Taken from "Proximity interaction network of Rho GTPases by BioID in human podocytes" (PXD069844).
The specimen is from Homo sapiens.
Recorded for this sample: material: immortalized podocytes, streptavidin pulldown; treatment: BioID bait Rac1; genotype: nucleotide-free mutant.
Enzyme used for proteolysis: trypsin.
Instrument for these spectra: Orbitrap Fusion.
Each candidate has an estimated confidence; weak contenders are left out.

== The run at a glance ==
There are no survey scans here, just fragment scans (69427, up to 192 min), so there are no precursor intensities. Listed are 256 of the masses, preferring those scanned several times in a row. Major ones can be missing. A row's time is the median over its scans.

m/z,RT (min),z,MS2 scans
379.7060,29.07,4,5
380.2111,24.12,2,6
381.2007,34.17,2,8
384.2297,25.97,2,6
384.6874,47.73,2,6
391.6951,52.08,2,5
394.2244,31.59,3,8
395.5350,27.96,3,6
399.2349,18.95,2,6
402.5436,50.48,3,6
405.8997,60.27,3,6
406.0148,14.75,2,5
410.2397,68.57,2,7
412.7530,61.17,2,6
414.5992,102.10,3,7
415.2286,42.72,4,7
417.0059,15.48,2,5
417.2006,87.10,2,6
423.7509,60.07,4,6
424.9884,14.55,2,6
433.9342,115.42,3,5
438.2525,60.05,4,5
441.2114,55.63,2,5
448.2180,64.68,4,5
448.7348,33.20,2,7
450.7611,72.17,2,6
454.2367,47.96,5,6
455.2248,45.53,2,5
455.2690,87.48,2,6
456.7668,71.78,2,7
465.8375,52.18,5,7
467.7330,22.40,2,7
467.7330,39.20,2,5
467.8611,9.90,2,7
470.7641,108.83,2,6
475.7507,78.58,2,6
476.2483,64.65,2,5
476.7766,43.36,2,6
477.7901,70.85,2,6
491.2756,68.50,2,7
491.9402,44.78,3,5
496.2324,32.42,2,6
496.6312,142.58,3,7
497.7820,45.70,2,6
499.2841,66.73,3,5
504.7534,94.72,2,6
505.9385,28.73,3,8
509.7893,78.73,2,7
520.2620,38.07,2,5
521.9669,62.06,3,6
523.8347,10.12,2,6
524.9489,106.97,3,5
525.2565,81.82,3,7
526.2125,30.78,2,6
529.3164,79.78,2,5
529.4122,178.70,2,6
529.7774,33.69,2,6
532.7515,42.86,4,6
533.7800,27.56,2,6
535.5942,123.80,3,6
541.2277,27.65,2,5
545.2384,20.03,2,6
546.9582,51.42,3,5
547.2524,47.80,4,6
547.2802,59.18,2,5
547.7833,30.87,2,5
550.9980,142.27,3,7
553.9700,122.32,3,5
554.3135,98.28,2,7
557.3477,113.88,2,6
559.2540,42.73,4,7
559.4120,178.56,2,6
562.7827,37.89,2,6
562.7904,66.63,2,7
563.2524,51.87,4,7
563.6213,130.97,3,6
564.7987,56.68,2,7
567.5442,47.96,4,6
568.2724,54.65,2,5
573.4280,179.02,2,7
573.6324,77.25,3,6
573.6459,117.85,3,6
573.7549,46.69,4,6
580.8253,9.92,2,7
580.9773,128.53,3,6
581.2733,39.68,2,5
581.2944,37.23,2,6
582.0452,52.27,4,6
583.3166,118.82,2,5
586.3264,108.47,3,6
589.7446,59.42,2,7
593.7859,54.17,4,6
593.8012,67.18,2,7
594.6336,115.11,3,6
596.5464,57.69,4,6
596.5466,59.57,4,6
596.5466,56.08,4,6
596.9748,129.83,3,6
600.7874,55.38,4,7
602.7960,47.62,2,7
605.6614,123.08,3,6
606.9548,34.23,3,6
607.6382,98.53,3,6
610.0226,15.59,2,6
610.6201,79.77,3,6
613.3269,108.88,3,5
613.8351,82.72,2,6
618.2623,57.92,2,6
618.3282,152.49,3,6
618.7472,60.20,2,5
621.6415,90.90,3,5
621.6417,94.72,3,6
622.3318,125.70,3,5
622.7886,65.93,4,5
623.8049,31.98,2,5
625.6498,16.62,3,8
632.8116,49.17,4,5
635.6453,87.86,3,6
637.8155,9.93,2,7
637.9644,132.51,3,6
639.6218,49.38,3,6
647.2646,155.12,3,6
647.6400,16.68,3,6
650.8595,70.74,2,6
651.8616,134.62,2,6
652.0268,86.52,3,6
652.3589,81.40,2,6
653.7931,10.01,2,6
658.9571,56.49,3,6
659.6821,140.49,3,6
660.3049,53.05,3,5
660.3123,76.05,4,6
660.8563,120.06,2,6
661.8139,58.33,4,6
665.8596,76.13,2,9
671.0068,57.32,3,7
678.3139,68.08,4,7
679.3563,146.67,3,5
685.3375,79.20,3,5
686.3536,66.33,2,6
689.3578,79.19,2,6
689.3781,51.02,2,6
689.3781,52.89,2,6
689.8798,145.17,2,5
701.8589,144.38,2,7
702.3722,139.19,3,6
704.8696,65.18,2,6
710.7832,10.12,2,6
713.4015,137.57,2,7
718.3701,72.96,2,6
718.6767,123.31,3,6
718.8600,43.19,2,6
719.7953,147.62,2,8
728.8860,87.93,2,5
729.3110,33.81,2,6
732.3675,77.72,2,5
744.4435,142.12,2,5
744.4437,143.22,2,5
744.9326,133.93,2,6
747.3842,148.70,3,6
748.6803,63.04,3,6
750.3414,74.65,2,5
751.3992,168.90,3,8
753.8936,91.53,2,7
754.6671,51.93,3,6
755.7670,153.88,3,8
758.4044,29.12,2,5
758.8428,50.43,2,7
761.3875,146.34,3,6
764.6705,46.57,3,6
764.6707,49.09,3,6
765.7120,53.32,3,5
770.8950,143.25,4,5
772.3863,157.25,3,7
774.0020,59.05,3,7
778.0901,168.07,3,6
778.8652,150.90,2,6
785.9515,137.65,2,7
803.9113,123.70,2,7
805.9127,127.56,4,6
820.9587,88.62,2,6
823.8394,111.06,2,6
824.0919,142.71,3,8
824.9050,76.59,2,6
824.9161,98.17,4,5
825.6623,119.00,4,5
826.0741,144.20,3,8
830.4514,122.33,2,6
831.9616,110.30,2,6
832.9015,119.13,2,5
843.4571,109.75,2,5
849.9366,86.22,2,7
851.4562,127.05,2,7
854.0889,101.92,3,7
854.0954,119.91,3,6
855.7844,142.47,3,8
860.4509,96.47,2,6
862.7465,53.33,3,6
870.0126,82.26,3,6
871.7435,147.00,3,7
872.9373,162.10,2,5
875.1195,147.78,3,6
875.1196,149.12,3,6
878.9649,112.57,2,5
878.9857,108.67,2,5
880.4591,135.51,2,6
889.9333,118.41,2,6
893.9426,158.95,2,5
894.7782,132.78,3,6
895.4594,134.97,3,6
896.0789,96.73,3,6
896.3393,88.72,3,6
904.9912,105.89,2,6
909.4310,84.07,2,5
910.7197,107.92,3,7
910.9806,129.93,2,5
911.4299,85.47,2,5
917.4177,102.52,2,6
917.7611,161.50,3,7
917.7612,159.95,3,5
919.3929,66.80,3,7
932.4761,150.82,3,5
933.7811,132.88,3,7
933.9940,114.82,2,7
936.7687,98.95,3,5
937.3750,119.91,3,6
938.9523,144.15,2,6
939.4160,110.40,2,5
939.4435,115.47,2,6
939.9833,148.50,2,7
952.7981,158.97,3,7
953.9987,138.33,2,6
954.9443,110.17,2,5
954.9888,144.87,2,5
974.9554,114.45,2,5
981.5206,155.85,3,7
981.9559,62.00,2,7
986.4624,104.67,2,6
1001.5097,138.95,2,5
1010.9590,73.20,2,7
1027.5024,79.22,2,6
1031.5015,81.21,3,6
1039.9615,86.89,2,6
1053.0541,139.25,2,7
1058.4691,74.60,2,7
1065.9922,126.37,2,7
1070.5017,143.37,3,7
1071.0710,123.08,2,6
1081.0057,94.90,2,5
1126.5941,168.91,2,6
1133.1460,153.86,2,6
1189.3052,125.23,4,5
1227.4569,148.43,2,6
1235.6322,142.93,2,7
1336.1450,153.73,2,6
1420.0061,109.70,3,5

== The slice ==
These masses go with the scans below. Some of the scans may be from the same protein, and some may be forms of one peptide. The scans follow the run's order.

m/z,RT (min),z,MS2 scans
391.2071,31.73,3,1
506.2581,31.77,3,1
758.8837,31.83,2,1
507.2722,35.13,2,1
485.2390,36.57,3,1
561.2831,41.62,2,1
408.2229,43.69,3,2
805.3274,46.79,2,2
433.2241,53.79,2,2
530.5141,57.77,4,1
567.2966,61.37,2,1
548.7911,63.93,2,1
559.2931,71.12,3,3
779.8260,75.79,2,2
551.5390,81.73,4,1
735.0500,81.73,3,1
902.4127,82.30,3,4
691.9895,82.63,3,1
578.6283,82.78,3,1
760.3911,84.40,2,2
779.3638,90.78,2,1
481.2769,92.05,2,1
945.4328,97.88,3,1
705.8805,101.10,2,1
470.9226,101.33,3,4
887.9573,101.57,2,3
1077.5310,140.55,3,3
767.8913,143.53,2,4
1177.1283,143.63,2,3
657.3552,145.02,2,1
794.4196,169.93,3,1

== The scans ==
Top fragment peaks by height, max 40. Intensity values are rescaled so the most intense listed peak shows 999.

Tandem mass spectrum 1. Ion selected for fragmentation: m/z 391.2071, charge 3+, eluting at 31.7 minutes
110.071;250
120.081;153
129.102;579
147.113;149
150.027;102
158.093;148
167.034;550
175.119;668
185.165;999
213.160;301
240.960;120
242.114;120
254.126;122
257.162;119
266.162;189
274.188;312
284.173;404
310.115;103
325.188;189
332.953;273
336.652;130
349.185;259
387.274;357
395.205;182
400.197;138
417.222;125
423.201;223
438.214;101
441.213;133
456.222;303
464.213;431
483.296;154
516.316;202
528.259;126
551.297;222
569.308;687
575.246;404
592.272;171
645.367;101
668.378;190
Possible sequences: {"KLPSGPQDSSR": "confident, 99%"}
Peak identities: 158.093 (y(1)-NH3); 175.119 (y(1)); 242.114 (PSG internal); 336.652 (y(6)-NH3^2); 349.185 (y(3)); 464.213 (y(4)); 483.296 (b(5)); 575.246 (y(5)-NH3); 592.272 (y(5))

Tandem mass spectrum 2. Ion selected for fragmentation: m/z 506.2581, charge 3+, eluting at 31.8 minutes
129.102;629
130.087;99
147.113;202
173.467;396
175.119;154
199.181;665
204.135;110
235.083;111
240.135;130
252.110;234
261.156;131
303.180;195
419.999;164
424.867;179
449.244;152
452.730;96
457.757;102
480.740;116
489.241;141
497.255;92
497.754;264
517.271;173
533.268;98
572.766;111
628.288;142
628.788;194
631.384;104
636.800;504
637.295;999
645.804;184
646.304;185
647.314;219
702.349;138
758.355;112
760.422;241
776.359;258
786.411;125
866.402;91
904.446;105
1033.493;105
Possible sequences: {"LIQEEKENTEQR": "confident, 99%"}
Peak identities: 175.119 (y(1)); 199.181 (a(2)); 303.180 (y(2)); 452.730 (y(7)^2); 533.268 (y(4)); 572.766 (y(9)-H2O^2); 636.800 (y(10)-H2O^2); 637.295 (y(10)-NH3^2); 645.804 (y(10)^2); 646.304 (y(10)^2 M+1); 647.314 (y(5)); 702.349 (y(11)^2); 758.355 (y(6)-H2O); 776.359 (y(6)); 904.446 (y(7)); 1033.493 (y(8))

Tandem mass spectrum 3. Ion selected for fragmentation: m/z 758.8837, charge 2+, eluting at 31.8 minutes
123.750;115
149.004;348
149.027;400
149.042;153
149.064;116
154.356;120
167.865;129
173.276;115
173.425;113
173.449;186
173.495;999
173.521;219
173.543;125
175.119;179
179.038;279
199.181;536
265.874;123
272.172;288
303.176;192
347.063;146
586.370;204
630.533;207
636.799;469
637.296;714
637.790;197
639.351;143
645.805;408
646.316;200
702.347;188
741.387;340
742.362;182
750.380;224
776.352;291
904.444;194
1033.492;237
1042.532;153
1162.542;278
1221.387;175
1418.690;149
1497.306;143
Same neutral mass as scan 2, in a different charge state and at about the same time. The peaks in common include that scan's y(1), y(2), y(6), y(7), y(8), y(10)^2 and y(11)^2.
Possible sequences: {"LIQEEKENTEQR": "confident, 99%"}
Peak identities: 175.119 (y(1)); 199.181 (a(2)); 303.176 (y(2)); 636.799 (y(10)-H2O^2); 637.296 (y(10)-NH3^2); 645.805 (y(10)^2); 702.347 (y(11)^2); 750.380 (prec-NH3^2); 776.352 (y(6)); 904.444 (y(7)); 1033.492 (y(8)); 1162.542 (y(9))

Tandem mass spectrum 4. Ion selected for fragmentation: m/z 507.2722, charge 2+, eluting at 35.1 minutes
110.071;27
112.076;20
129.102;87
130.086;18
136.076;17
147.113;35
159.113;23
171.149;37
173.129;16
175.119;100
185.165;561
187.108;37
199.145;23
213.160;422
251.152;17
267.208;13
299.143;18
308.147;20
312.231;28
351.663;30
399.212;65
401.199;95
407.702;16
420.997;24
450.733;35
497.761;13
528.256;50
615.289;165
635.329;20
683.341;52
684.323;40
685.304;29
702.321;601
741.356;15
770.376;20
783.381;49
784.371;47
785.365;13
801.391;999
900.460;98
Possible sequences: {"IVVSSESHR": "confident, 99%"}
Peak identities: 110.071 (immonium H); 159.113 (VS-CO internal); 171.149 (VV-CO internal); 175.119 (y(1)); 185.165 (a(2)); 187.108 (VS internal); 199.145 (VV internal); 213.160 (b(2)); 299.143 (y(5)-H2O^2); 308.147 (y(5)^2); 312.231 (b(3)); 351.663 (y(6)^2); 399.212 (y(3)); 401.199 (y(7)^2); 450.733 (y(8)^2); 528.256 (y(4)); 615.289 (y(5)); 702.321 (y(6)); 783.381 (y(7)-H2O); 801.391 (y(7)); 900.460 (y(8))

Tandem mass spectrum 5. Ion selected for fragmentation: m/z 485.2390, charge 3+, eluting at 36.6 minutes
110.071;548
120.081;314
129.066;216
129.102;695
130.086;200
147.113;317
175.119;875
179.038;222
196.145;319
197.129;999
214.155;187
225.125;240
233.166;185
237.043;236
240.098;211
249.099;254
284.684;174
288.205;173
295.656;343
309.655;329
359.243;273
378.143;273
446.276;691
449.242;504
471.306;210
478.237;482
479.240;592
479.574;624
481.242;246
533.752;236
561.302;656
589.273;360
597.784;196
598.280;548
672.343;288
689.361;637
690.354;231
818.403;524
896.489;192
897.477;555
Possible sequences: {"QIQEHEQDSALR": "confident, 99%"}
Peak identities: 110.071 (immonium H); 175.119 (y(1)); 214.155 (a(2)); 225.125 (b(2)-NH3); 288.205 (y(2)); 309.655 (b(5)-H2O^2); 359.243 (y(3)); 446.276 (y(4)); 478.237 (y(8)^2); 479.240 (prec-H2O^3); 479.574 (prec-H2O^3 M+1); 481.242 (b(4)-H2O); 533.752 (y(9)-H2O^2); 561.302 (y(5)); 597.784 (y(10)-H2O^2); 598.280 (y(10)-NH3^2); 672.343 (y(6)-NH3); 689.361 (y(6)); 818.403 (y(7))

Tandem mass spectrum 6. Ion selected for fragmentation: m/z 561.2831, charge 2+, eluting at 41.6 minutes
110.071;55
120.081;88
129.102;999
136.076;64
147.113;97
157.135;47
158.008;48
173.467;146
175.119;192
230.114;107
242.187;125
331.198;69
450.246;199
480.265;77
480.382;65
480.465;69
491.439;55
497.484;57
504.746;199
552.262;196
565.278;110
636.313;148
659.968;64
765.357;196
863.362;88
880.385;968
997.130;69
Possible sequences: {"LKDEADFQR": "confident, 99%"}
Peak identities: 120.081 (immonium F); 175.119 (y(1)); 242.187 (b(2)); 450.246 (y(3)); 504.746 (y(8)^2); 565.278 (y(4)); 636.313 (y(5)); 765.357 (y(6)); 863.362 (y(7)-NH3); 880.385 (y(7))

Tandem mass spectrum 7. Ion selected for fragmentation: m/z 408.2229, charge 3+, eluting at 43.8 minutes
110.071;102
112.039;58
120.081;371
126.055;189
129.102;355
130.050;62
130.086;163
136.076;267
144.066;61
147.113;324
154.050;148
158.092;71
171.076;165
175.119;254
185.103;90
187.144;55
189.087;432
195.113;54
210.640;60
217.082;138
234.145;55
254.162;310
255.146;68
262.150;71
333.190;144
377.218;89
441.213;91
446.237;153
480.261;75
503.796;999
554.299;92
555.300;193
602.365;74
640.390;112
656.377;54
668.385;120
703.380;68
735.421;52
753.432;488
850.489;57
Possible sequences: {"SEPRPPISSPR": "confident, 99%"}
Peak identities: 158.092 (y(1)-NH3); 175.119 (y(1)); 189.087 (a(2)); 195.113 (PP internal); 217.082 (b(2)); 254.162 (y(2)-H2O); 255.146 (y(2)-NH3); 377.218 (y(7)^2); 446.237 (y(4)); 480.261 (EPRP internal); 503.796 (y(9)^2); 656.377 (y(6)); 735.421 (y(7)-H2O); 753.432 (y(7))

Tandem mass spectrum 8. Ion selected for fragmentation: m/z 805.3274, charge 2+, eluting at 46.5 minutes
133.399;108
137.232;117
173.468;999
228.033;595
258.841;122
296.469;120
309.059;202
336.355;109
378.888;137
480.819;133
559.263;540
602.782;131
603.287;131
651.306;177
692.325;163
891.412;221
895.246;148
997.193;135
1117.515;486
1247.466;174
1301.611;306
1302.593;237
Possible sequences: {"C[+58.0055]M[+15.9949]PSPEAQSEETAR": "fairly confident, 90%"}
Peak identities: 309.059 (b(2)); 559.263 (y(10)^2); 602.782 (y(11)^2); 603.287 (y(11)^2 M+1); 651.306 (y(12)^2); 692.325 (y(6)); 891.412 (y(8)); 1117.515 (y(10)); 1301.611 (y(12))

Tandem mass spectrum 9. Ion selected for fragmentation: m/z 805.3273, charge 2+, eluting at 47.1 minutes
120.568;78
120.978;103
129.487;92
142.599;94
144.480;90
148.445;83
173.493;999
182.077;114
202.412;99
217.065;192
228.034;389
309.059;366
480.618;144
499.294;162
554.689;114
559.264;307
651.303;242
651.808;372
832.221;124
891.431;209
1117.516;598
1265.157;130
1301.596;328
Same precursor as scan 8. Shared peaks include that scan's b(2), y(8), y(10), y(10)^2, y(12) and y(12)^2.
Possible sequences: {"C[+58.0055]M[+15.9949]PSPEAQSEETAR": "tentative, 60%", "none of these": "tentative, 40%"}
Peak identities: 309.059 (b(2)); 559.264 (y(10)^2); 651.303 (y(12)^2); 651.808 (y(12)^2 M+1); 891.431 (y(8)); 1117.516 (y(10)); 1301.596 (y(12))

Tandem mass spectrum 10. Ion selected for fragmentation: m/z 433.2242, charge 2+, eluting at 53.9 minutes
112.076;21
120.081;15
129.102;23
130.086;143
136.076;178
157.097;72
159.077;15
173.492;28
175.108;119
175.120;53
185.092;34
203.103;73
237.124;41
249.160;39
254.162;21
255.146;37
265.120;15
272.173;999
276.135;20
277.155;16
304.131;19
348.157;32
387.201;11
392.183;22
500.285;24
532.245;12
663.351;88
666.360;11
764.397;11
Possible sequences: {"TTYLDPR": "tentative, 50%", "TTYIDPR": "tentative, 50%"}
I/L variants: identical fragment masses.
Peak identities, taking the likeliest candidate: 136.076 (immonium Y); 175.108 (a(2)); 175.120 (y(1)); 185.092 (b(2)-H2O); 203.103 (b(2)); 237.124 (TY-CO internal); 249.160 (YL-CO internal); 254.162 (y(2)-H2O); 255.146 (y(2)-NH3); 265.120 (TY internal); 272.173 (y(2)); 277.155 (YL internal); 348.157 (b(3)-H2O); 387.201 (y(3)); 392.183 (YLD internal); 500.285 (y(4)); 663.351 (y(5)); 764.397 (y(6))

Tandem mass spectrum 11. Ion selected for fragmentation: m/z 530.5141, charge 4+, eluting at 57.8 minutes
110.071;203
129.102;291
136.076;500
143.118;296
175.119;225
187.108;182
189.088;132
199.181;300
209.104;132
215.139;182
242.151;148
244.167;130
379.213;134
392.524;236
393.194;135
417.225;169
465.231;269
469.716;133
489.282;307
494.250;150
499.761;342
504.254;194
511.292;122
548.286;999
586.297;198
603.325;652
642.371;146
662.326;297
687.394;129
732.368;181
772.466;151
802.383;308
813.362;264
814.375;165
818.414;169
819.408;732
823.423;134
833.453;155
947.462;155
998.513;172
Possible sequences: {"GLAHPPSYSNPPVYHGNSPK": "fairly confident, 90%"}
Peak identities: 110.071 (immonium H); 129.102 (y(1)-H2O); 136.076 (immonium Y); 143.118 (a(2)); 242.151 (b(3)); 244.167 (y(2)); 379.213 (b(4)); 499.761 (y(9)^2); 548.286 (y(10)^2); 732.368 (b(14)-NH3^2); 802.383 (y(7)); 823.423 (b(8)); 998.513 (y(9))

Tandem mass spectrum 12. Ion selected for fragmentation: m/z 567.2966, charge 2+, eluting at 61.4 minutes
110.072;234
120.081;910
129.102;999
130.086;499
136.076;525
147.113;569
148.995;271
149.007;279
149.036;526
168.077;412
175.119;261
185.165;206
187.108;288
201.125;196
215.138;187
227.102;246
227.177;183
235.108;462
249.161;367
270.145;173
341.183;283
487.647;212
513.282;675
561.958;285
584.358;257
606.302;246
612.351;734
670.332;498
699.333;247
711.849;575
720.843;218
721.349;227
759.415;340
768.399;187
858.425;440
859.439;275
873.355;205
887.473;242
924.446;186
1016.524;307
Possible sequences: unassigned

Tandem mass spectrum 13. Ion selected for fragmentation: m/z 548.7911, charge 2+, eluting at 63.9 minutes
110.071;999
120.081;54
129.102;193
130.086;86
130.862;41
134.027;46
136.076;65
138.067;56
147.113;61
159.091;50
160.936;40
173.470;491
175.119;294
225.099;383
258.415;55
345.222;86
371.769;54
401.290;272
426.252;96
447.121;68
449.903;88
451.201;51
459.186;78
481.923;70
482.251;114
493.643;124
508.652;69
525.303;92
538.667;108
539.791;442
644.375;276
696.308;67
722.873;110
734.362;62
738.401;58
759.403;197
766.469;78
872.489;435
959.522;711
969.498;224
Possible sequences: {"HSLDQDLLR": "confident, 99%"}
Peak identities: 110.071 (immonium H); 175.119 (y(1)); 225.099 (b(2)); 401.290 (y(3)); 539.791 (prec-H2O^2); 644.375 (y(5)); 696.308 (b(6)); 759.403 (y(6)); 872.489 (y(7)); 959.522 (y(8))

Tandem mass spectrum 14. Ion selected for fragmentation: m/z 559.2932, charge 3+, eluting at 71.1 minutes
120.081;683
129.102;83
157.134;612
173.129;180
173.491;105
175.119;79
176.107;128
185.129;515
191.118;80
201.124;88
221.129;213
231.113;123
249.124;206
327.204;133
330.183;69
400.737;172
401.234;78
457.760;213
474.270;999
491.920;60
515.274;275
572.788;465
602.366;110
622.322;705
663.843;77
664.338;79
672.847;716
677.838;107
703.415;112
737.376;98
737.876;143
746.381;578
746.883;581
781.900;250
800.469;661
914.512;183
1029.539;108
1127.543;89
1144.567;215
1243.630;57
Possible sequences: {"LAFTVDDNPTKPTTR": "confident, 99%"}
Peak identities: 120.081 (immonium F); 157.134 (a(2)); 173.129 (TV-CO internal); 175.119 (y(1)); 185.129 (b(2)); 201.124 (TV internal); 221.129 (FT-CO internal); 231.113 (FT-H2O internal); 249.124 (FT internal); 327.204 (PTK internal); 400.737 (y(7)^2); 457.760 (y(8)^2); 474.270 (y(4)); 515.274 (y(9)^2); 572.788 (y(10)^2); 602.366 (y(5)); 622.322 (y(11)^2); 663.843 (y(12)-H2O^2); 664.338 (y(12)-NH3^2); 672.847 (y(12)^2); 703.415 (y(6)); 737.376 (y(13)-H2O^2); 737.876 (y(13)-H2O^2 M+1); 746.381 (y(13)^2); 746.883 (y(13)^2 M+1); 781.900 (y(14)^2); 800.469 (y(7)); 914.512 (y(8)); 1029.539 (y(9)); 1127.543 (y(10)-NH3); 1144.567 (y(10)); 1243.630 (y(11))

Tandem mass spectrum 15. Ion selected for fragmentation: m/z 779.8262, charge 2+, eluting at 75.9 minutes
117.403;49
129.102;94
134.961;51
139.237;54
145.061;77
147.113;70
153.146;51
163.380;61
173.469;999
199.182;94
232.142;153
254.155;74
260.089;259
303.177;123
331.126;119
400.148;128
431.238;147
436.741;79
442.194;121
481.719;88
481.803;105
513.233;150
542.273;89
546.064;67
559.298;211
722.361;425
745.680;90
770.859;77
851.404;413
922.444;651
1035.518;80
Possible sequences: not identified

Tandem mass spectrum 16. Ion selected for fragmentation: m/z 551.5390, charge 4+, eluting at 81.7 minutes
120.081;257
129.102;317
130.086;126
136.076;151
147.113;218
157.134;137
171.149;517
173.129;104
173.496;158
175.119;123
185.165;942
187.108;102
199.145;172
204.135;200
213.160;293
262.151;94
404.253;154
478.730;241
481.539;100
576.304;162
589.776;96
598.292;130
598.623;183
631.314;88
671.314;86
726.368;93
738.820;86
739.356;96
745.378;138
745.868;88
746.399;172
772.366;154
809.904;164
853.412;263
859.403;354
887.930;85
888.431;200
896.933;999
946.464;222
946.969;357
Possible sequences: {"VIVVSSESHRFTDINDSLGK": "confident, 99%"}
Peak identities: 120.081 (immonium F); 129.102 (y(1)-H2O); 130.086 (y(1)-NH3); 147.113 (y(1)); 171.149 (VV-CO internal); 185.165 (a(2)); 187.108 (y(2)-NH3); 199.145 (VV internal); 204.135 (y(2)); 213.160 (b(2)); 404.253 (y(4)); 598.292 (y(16)^3); 598.623 (y(16)^3 M+1); 631.314 (y(17)^3); 745.378 (y(13)^2); 746.399 (y(7)); 809.904 (y(14)^2); 853.412 (y(15)^2); 887.930 (y(16)-H2O^2); 888.431 (y(16)-NH3^2); 896.933 (y(16)^2); 946.464 (y(17)^2); 946.969 (y(17)^2 M+1)

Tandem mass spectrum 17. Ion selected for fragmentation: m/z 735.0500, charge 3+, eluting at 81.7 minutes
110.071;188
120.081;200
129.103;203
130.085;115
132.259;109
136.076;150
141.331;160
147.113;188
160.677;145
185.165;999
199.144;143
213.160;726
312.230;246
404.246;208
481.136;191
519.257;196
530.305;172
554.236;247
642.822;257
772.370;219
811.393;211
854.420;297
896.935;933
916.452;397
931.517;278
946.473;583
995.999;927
Same neutral mass as scan 16, at another charge and at about the same time. Shared peaks include that scan's b(2), y(1), y(4), y(16)^2 and y(17)^2.
Possible sequences: {"VIVVSSESHRFTDINDSLGK": "fairly confident, 90%"}
Peak identities: 110.071 (immonium H); 120.081 (immonium F); 129.103 (y(1)-H2O); 130.085 (y(1)-NH3); 147.113 (y(1)); 185.165 (a(2)); 199.144 (VV internal); 213.160 (b(2)); 312.230 (b(3)); 404.246 (y(4)); 896.935 (y(16)^2); 946.473 (y(17)^2); 995.999 (y(18)^2)

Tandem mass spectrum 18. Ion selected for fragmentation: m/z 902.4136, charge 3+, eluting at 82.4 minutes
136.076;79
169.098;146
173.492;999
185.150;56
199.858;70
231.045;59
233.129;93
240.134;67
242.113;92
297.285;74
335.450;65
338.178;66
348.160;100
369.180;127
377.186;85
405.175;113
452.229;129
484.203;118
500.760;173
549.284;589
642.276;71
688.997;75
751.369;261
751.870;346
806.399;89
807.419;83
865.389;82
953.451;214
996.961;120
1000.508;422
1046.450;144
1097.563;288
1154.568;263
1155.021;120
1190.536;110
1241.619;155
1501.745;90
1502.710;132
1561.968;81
Possible sequences: {"ASPAAEDASPSGYPYSGPPPPAYHYR": "fairly confident, 90%"}
Peak identities: 136.076 (immonium Y); 169.098 (PA internal); 240.134 (PAA internal); 242.113 (PSG internal); 338.178 (y(2)); 348.160 (PYS internal); 369.180 (PAAE internal); 452.229 (y(7)^2); 484.203 (PAAED internal); 500.760 (y(8)^2); 549.284 (y(9)^2); 642.276 (b(7)); 751.369 (y(13)^2); 751.870 (y(13)^2 M+1); 806.399 (y(6)); 953.451 (y(17)^2); 996.961 (y(18)^2); 1000.508 (y(8)); 1097.563 (y(9)); 1154.568 (y(10)); 1241.619 (y(11)); 1501.745 (y(13))

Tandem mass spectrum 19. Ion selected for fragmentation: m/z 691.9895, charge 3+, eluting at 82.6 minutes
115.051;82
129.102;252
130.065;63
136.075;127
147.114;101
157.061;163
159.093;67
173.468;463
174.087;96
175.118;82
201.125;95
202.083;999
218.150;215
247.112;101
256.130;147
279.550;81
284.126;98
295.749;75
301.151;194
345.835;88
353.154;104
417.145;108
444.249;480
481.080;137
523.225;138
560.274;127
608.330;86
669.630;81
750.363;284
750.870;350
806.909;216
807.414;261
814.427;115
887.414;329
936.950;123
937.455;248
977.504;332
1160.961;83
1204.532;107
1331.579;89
Possible sequences: {"SNVC[+58.0055]IN[+0.9840]GNHVYLEQPEAK": "leaning, 75%", "SNVC[+58.0055]INGN[+0.9840]HVYLEQPEAK": "doubtful, 15%"}
Localization is not certain.
Peak identities, taking the likeliest candidate: 129.102 (y(1)-H2O); 136.075 (immonium Y); 147.114 (y(1)); 174.087 (a(2)); 201.125 (y(2)-NH3); 202.083 (b(2)); 218.150 (y(2)); 284.126 (b(3)-NH3); 301.151 (b(3)); 444.249 (y(4)); 750.363 (y(13)^2); 750.870 (y(13)^2 M+1); 806.909 (y(14)^2); 807.414 (y(14)^2 M+1); 814.427 (y(7)); 887.414 (y(15)^2); 936.950 (y(16)^2); 937.455 (y(16)^2 M+1); 977.504 (y(8))

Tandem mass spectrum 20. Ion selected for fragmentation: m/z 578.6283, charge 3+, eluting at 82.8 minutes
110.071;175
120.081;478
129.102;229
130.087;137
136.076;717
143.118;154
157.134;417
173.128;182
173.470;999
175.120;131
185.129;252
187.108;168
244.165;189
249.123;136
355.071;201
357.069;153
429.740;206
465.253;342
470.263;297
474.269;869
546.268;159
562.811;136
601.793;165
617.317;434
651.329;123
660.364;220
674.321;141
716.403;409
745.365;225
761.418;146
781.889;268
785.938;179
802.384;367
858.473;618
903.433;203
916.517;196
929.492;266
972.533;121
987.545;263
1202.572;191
Compared with scan 14, the neutral mass is about 58.01 Da heavier. Recurring here: that scan's b(2), y(1) and y(4). Shifted by that mass, divided by the ion's charge: scan 14's y(5) to 660.364, y(6) to 761.418, y(7) to 858.473, y(7)^2 to 429.740, y(10) to 1202.572.
Possible sequences: {"LAFTVDDNPTK[+58.0055]PTTR": "leaning, 75%", "none of these": "doubtful, 25%"}
Peak identities: 120.081 (immonium F); 157.134 (a(2)); 175.120 (y(1)); 185.129 (b(2)); 429.740 (y(7)^2); 474.269 (y(4)); 601.793 (y(10)^2); 651.329 (y(11)^2); 660.364 (y(5)); 761.418 (y(6)); 802.384 (y(14)-NH3^2); 858.473 (y(7)); 1202.572 (y(10))

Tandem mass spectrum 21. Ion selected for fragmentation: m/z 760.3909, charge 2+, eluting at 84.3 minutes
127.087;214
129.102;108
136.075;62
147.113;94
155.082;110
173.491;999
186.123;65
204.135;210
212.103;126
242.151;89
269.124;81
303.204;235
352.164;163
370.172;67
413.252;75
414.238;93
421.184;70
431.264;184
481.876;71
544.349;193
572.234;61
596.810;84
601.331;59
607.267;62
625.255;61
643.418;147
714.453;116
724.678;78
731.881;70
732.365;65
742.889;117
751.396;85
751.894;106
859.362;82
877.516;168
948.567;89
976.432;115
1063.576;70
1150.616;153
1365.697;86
Possible sequences: {"GPGGTSDAYAVIQVGK": "confident, 99%"}
Peak identities: 127.087 (a(2)); 129.102 (y(1)-H2O); 136.075 (immonium Y); 147.113 (y(1)); 155.082 (b(2)); 186.123 (y(2)-H2O); 204.135 (y(2)); 212.103 (b(3)); 242.151 (IQ internal); 269.124 (b(4)); 303.204 (y(3)); 352.164 (b(5)-H2O); 370.172 (b(5)); 413.252 (y(4)-H2O); 414.238 (y(4)-NH3); 431.264 (y(4)); 544.349 (y(5)); 572.234 (b(7)); 625.255 (b(8)-H2O); 643.418 (y(6)); 714.453 (y(7)); 731.881 (y(15)^2); 751.396 (prec-H2O^2); 751.894 (prec-H2O^2 M+1); 859.362 (b(10)-H2O); 877.516 (y(8)); 948.567 (y(9)); 976.432 (b(11)); 1063.576 (y(10)); 1150.616 (y(11)); 1365.697 (y(14))

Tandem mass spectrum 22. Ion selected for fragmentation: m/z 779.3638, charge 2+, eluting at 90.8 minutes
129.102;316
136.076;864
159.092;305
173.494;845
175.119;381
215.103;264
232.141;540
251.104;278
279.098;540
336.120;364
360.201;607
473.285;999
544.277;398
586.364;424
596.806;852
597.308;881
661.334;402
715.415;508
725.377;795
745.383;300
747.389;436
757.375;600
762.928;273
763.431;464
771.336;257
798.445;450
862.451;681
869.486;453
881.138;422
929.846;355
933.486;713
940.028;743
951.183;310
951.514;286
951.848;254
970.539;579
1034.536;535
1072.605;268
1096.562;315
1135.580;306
Possible sequences: {"YDGSTTAM[+15.9949]EILQGR": "confident, 99%"}
Peak identities: 136.076 (immonium Y); 175.119 (y(1)); 232.141 (y(2)); 251.104 (a(2)); 279.098 (b(2)); 336.120 (b(3)); 360.201 (y(3)); 473.285 (y(4)); 586.364 (y(5)); 715.415 (y(6)); 798.445 (y(7)-CH4SO); 862.451 (y(7)); 869.486 (y(8)-CH4SO); 933.486 (y(8)); 970.539 (y(9)-CH4SO); 1034.536 (y(9)); 1135.580 (y(10))

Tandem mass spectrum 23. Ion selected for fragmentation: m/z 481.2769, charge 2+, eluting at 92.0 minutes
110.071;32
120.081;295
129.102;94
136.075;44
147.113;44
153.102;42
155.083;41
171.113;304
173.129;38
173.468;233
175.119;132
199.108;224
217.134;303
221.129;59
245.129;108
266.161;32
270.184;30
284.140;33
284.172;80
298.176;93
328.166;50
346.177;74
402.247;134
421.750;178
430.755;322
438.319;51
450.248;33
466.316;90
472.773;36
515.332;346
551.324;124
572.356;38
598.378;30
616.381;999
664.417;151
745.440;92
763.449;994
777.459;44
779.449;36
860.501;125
Possible sequences: {"TPFTLNLR": "confident, 99%"}
Peak identities: 120.081 (immonium F); 171.113 (a(2)); 175.119 (y(1)); 199.108 (b(2)); 217.134 (PF-CO internal); 245.129 (PF internal); 328.166 (b(3)-H2O); 346.177 (b(3)); 402.247 (y(3)); 421.750 (y(7)-H2O^2); 430.755 (y(7)^2); 515.332 (y(4)); 616.381 (y(5)); 745.440 (y(6)-H2O); 763.449 (y(6)); 860.501 (y(7))

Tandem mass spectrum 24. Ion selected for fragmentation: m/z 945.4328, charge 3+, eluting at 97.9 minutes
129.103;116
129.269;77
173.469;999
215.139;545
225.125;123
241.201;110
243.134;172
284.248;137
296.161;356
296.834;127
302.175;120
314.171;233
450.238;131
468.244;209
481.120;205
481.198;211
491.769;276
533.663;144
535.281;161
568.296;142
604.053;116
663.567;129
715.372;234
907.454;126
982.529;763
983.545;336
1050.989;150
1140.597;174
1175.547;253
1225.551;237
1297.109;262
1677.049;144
Possible sequences: {"EIAATC[+58.0055]SGTEWGQSSGAASPGLFQAGHR": "fairly confident, 90%"}
Peak identities: 215.139 (a(2)); 225.125 (b(2)-H2O); 243.134 (b(2)); 296.161 (b(3)-H2O); 314.171 (b(3)); 468.244 (b(5)-H2O); 491.769 (y(9)^2); 535.281 (y(10)^2); 568.296 (y(5)); 715.372 (y(6)); 907.454 (y(18)^2); 982.529 (y(9)); 1050.989 (y(21)^2); 1140.597 (y(11)); 1225.551 (y(24)^2)

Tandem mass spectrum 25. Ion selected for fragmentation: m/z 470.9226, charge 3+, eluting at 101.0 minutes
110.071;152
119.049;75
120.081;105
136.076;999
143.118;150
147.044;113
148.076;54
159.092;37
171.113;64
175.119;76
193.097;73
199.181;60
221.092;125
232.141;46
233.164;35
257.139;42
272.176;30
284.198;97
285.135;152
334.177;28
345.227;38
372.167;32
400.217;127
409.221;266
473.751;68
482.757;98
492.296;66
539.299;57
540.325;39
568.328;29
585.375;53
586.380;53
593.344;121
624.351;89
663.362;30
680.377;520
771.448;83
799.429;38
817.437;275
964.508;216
Possible sequences: {"YGLIFHSTFIGR": "confident, 99%"}
Peak identities: 110.071 (immonium H); 120.081 (immonium F); 136.076 (immonium Y); 143.118 (GL-CO internal); 171.113 (GL internal); 175.119 (y(1)); 193.097 (a(2)); 221.092 (b(2)); 232.141 (y(2)); 257.139 (FH-CO internal); 284.198 (GLI internal); 285.135 (FH internal); 334.177 (b(3)); 345.227 (y(3)); 372.167 (FHS internal); 400.217 (y(7)-H2O^2); 409.221 (y(7)^2); 473.751 (y(8)-H2O^2); 482.757 (y(8)^2); 492.296 (y(4)); 539.299 (y(9)^2); 593.344 (y(5)); 624.351 (y(11)^2); 680.377 (y(6)); 799.429 (y(7)-H2O); 817.437 (y(7)); 964.508 (y(8))

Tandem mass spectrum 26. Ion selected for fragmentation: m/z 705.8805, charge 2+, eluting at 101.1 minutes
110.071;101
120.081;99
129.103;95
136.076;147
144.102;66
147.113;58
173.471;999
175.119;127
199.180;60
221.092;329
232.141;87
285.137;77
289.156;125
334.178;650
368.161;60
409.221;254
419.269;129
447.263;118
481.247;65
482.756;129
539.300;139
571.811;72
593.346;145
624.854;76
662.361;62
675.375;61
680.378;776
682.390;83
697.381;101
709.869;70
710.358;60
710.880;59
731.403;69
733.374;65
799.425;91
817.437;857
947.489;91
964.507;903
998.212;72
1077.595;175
The same neutral mass as scan 25, at another charge and at about the same time. The peaks in common include scan 25's y(2), y(5), y(6), y(7), y(7)^2, y(8), y(8)^2 and y(9)^2.
Possible sequences: {"YGLIFHSTFIGR": "confident, 99%"}
Peak identities: 110.071 (immonium H); 120.081 (immonium F); 136.076 (immonium Y); 175.119 (y(1)); 221.092 (b(2)); 232.141 (y(2)); 285.137 (FH internal); 334.178 (b(3)); 409.221 (y(7)^2); 419.269 (a(4)); 447.263 (b(4)); 482.756 (y(8)^2); 539.300 (y(9)^2); 593.346 (y(5)); 662.361 (y(6)-H2O); 680.378 (y(6)); 799.425 (y(7)-H2O); 817.437 (y(7)); 947.489 (y(8)-NH3); 964.507 (y(8)); 1077.595 (y(9))

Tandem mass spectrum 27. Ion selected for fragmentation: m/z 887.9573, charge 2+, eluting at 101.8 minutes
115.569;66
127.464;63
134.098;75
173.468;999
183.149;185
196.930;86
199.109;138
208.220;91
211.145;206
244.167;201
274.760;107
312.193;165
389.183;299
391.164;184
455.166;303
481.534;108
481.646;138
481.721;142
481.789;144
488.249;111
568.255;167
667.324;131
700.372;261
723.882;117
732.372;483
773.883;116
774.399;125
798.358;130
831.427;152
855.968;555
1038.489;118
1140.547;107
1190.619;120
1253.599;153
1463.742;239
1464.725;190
Possible sequences: {"IPTPLNTSGVQVIC[+58.0055]M[+15.9949]K": "confident, 99%"}
Peak identities: 183.149 (a(2)); 211.145 (b(2)); 312.193 (b(3)); 455.166 (y(3)); 568.255 (y(4)); 667.324 (y(5)); 700.372 (y(13)-CH4SO^2); 732.372 (y(13)^2); 773.883 (y(14)-H2O^2); 831.427 (y(15)^2); 855.968 (prec-CH4SO^2); 1038.489 (y(9)); 1253.599 (y(11)); 1463.742 (y(13)); 1464.725 (b(14)-NH3)

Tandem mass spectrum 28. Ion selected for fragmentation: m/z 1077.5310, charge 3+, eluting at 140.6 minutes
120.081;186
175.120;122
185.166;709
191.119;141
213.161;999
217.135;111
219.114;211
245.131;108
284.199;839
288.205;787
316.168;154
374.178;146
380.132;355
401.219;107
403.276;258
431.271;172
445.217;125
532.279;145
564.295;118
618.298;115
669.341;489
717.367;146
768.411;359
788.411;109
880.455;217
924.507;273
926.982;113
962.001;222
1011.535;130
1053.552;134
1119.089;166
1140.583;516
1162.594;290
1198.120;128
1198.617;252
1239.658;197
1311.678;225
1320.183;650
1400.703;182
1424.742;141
Possible sequences: {"LVAFC[+58.0055]PFASSQVALENANAVSEGVVHEDLR": "confident, 99%"}
Peak identities: 120.081 (immonium F); 175.120 (y(1)); 185.166 (a(2)); 213.161 (b(2)); 217.135 (PF-CO internal); 245.131 (PF internal); 284.199 (b(3)); 288.205 (y(2)); 316.168 (PFA internal); 380.132 (AFC[+58.0055] internal); 403.276 (a(4)); 431.271 (b(4)); 532.279 (y(4)); 618.298 (PFASSQ internal); 669.341 (y(5)); 768.411 (y(6)); 924.507 (y(8)); 962.001 (y(18)^2); 1011.535 (y(19)^2); 1053.552 (y(9)); 1119.089 (y(21)^2); 1140.583 (y(10)); 1162.594 (y(22)^2); 1198.120 (y(23)^2); 1198.617 (y(23)^2 M+1); 1239.658 (y(11)); 1311.678 (y(25)-NH3^2); 1320.183 (y(25)^2); 1400.703 (y(26)^2); 1424.742 (y(13))

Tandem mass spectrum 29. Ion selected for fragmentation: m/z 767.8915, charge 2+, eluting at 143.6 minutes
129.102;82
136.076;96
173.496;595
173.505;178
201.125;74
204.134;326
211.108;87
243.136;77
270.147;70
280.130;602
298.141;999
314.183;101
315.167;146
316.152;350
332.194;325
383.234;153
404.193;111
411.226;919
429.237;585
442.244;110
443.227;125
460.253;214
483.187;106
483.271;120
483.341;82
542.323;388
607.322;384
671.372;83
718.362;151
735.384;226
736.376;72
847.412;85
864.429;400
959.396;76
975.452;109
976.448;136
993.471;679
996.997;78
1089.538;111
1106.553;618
Possible sequences: {"[+27.9949]-ISSLLEEQFQQGK": "fairly confident, 90%"}
Peak identities: 129.102 (y(1)-H2O); 201.125 (a(2)); 204.134 (y(2)); 211.108 (b(2)-H2O); 243.136 (LE internal); 298.141 (b(3)-H2O); 314.183 (y(3)-H2O); 315.167 (y(3)-NH3); 316.152 (b(3)); 332.194 (y(3)); 404.193 (QFQ internal); 411.226 (b(4)-H2O); 429.237 (b(4)); 442.244 (y(4)-H2O); 443.227 (y(4)-NH3); 460.253 (y(4)); 542.323 (b(5)); 607.322 (y(5)); 671.372 (b(6)); 718.362 (y(6)-NH3); 735.384 (y(6)); 864.429 (y(7)); 975.452 (y(8)-H2O); 976.448 (y(8)-NH3); 993.471 (y(8)); 1089.538 (y(9)-NH3); 1106.553 (y(9))

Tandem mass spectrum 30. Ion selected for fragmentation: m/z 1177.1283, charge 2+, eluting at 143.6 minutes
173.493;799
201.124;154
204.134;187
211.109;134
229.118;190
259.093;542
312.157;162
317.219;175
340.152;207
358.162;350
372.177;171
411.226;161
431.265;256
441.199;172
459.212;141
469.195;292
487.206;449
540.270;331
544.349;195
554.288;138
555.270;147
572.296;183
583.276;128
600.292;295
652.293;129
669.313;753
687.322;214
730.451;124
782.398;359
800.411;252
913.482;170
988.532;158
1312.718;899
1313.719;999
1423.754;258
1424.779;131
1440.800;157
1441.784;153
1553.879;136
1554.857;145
Possible sequences: {"EVEEISLLQPQVEESVLNLGK": "confident, 99%"}
Peak identities: 201.124 (a(2)); 204.134 (y(2)); 211.109 (b(2)-H2O); 229.118 (b(2)); 259.093 (EE internal); 317.219 (y(3)); 340.152 (b(3)-H2O); 358.162 (b(3)); 372.177 (EEI internal); 431.265 (y(4)); 459.212 (a(4)); 469.195 (b(4)-H2O); 487.206 (b(4)); 544.349 (y(5)); 572.296 (a(5)); 583.276 (PQVEE internal); 600.292 (b(5)); 669.313 (b(6)-H2O); 687.322 (b(6)); 730.451 (y(7)); 782.398 (b(7)-H2O); 800.411 (b(7)); 913.482 (b(8)); 988.532 (y(9)); 1312.718 (y(12)); 1313.719 (y(12) M+1); 1423.754 (y(13)-NH3); 1553.879 (y(14))

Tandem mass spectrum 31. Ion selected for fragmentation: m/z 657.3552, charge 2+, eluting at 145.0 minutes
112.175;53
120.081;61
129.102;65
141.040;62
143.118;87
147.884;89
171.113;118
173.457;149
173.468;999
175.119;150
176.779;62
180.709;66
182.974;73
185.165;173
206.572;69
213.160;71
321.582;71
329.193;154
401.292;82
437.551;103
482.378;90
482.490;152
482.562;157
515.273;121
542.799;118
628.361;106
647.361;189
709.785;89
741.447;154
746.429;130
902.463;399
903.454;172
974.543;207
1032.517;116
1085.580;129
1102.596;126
Possible sequences: {"GILQC[+58.0055]LLWGPR": "confident, 99%"}
Peak identities: 143.118 (a(2)); 171.113 (b(2)); 175.119 (y(1)); 329.193 (y(3)); 515.273 (y(4)); 628.361 (y(5)); 741.447 (y(6)); 902.463 (y(7))

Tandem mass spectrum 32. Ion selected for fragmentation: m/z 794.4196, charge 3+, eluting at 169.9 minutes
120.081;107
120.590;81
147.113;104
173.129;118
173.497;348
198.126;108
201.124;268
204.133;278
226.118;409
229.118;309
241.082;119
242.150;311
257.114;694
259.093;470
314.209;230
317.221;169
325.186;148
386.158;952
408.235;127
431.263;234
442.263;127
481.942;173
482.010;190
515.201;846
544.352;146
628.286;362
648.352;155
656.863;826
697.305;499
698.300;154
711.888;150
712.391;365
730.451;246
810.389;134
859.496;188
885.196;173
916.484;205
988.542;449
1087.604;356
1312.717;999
Against scan 30, the neutral mass is about 27.99 Da heavier. Recurring here: that scan's y(2), y(3), y(4), y(5), y(7), y(9) and y(12). Moved by the same mass: that scan's b(2) to 257.114, b(3) to 386.158, b(4) to 515.201, b(5) to 628.286.
Possible sequences: {"[+27.9949]-EVEEISLLQPQVEESVLNLGK": "fairly confident, 90%"}
Peak identities: 147.113 (y(1)); 173.129 (IS-CO internal); 198.126 (QP-CO internal); 201.124 (IS internal); 204.133 (y(2)); 226.118 (QP internal); 229.118 (a(2)); 241.082 (EE-H2O internal); 242.150 (LQ internal); 257.114 (b(2)); 259.093 (EE internal); 314.209 (ISL internal); 317.221 (y(3)); 386.158 (b(3)); 431.263 (y(4)); 515.201 (b(4)); 544.352 (y(5)); 628.286 (b(5)); 648.352 (y(12)-NH3^2); 656.863 (y(12)^2); 697.305 (b(6)-H2O); 711.888 (y(13)-H2O^2); 730.451 (y(7)); 810.389 (b(7)-H2O); 859.496 (y(8)); 988.542 (y(9)); 1087.604 (y(10)); 1312.717 (y(12))

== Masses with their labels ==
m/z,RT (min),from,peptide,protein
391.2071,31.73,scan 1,KLPSGPQDSSR,USP6NL
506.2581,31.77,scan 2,LIQEEKENTEQR,PPFIA1
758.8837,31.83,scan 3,LIQEEKENTEQR,PPFIA1
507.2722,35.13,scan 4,IVVSSESHR,WWOX
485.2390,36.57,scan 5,QIQEHEQDSALR,TAOK2
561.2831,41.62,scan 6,LKDEADFQR,USP6NL
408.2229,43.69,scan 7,SEPRPPISSPR,RAB11FIP1
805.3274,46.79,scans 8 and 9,C[+58.0055]M[+15.9949]PSPEAQSEETAR,WWOX
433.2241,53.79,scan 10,TTYLDPR (I or L uncertain),WWOX (or a close relative)
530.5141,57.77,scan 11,GLAHPPSYSNPPVYHGNSPK,USP6NL
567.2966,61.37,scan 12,not assigned,-
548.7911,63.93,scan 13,HSLDQDLLR,TAOK2
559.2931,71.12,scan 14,LAFTVDDNPTKPTTR,WWOX
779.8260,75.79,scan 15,not assigned,-
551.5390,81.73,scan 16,VIVVSSESHRFTDINDSLGK,WWOX
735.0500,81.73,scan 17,VIVVSSESHRFTDINDSLGK,WWOX
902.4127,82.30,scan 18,ASPAAEDASPSGYPYSGPPPPAYHYR,USP6NL
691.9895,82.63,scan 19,SNVC[+58.0055]IN[+0.9840]GNHVYLEQPEAK (site uncertain),RAB11FIP1
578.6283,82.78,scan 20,LAFTVDDNPTK[+58.0055]PTTR (uncertain),"WWOX, if the peptide is right"
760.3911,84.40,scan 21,GPGGTSDAYAVIQVGK,RAB11FIP1
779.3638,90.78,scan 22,YDGSTTAM[+15.9949]EILQGR,WWOX
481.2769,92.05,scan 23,TPFTLNLR,USP6NL
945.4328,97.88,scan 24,EIAATC[+58.0055]SGTEWGQSSGAASPGLFQAGHR,NUMB
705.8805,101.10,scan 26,YGLIFHSTFIGR,NOP56
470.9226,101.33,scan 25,YGLIFHSTFIGR,NOP56
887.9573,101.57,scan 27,IPTPLNTSGVQVIC[+58.0055]M[+15.9949]K,AP2M1
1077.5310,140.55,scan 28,LVAFC[+58.0055]PFASSQVALENANAVSEGVVHEDLR,NOP56
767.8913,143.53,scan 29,[+27.9949]-ISSLLEEQFQQGK,RPS8
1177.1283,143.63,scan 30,EVEEISLLQPQVEESVLNLGK,NOP56
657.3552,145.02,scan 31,GILQC[+58.0055]LLWGPR,PEAK1
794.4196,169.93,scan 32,[+27.9949]-EVEEISLLQPQVEESVLNLGK,NOP56

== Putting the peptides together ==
- Scans 1, 6, 11, 18 and 23: 5 peptides of USP6 N-terminal-like protein (USP6NL, Q92738). These scans cover residues 276-283, 443-462, 625-644 and 790-815 of its 828 residues.
- Scans 4, 8, 10, 14, 16, 17 and 22: 6 peptides of WW domain-containing oxidoreductase (WWOX, Q9NZC7). These scans cover residues 83-104, 107-120, 255-274 and 382-395 of its 414 residues. 1 of the peptides could also come from a close relative. Scans 9 and 20 may belong here too.
- Scans 5 and 13: 2 peptides of Serine/threonine-protein kinase TAO2 (TAOK2, Q9UL54). These scans cover residues 478-489 and 655-663 of its 1235 residues.
- Scans 7, 19 and 21: 3 peptides of Rab11 family-interacting protein 1 (RAB11FIP1, Q6WKZ4). These scans cover residues 34-49, 315-332 and 521-531 of its 1283 residues.
- Scans 25, 26, 28, 30 and 32: 3 peptides of Nucleolar protein 56 (NOP56, O00567). These scans cover residues 21-41, 48-77 and 348-359 of its 594 residues.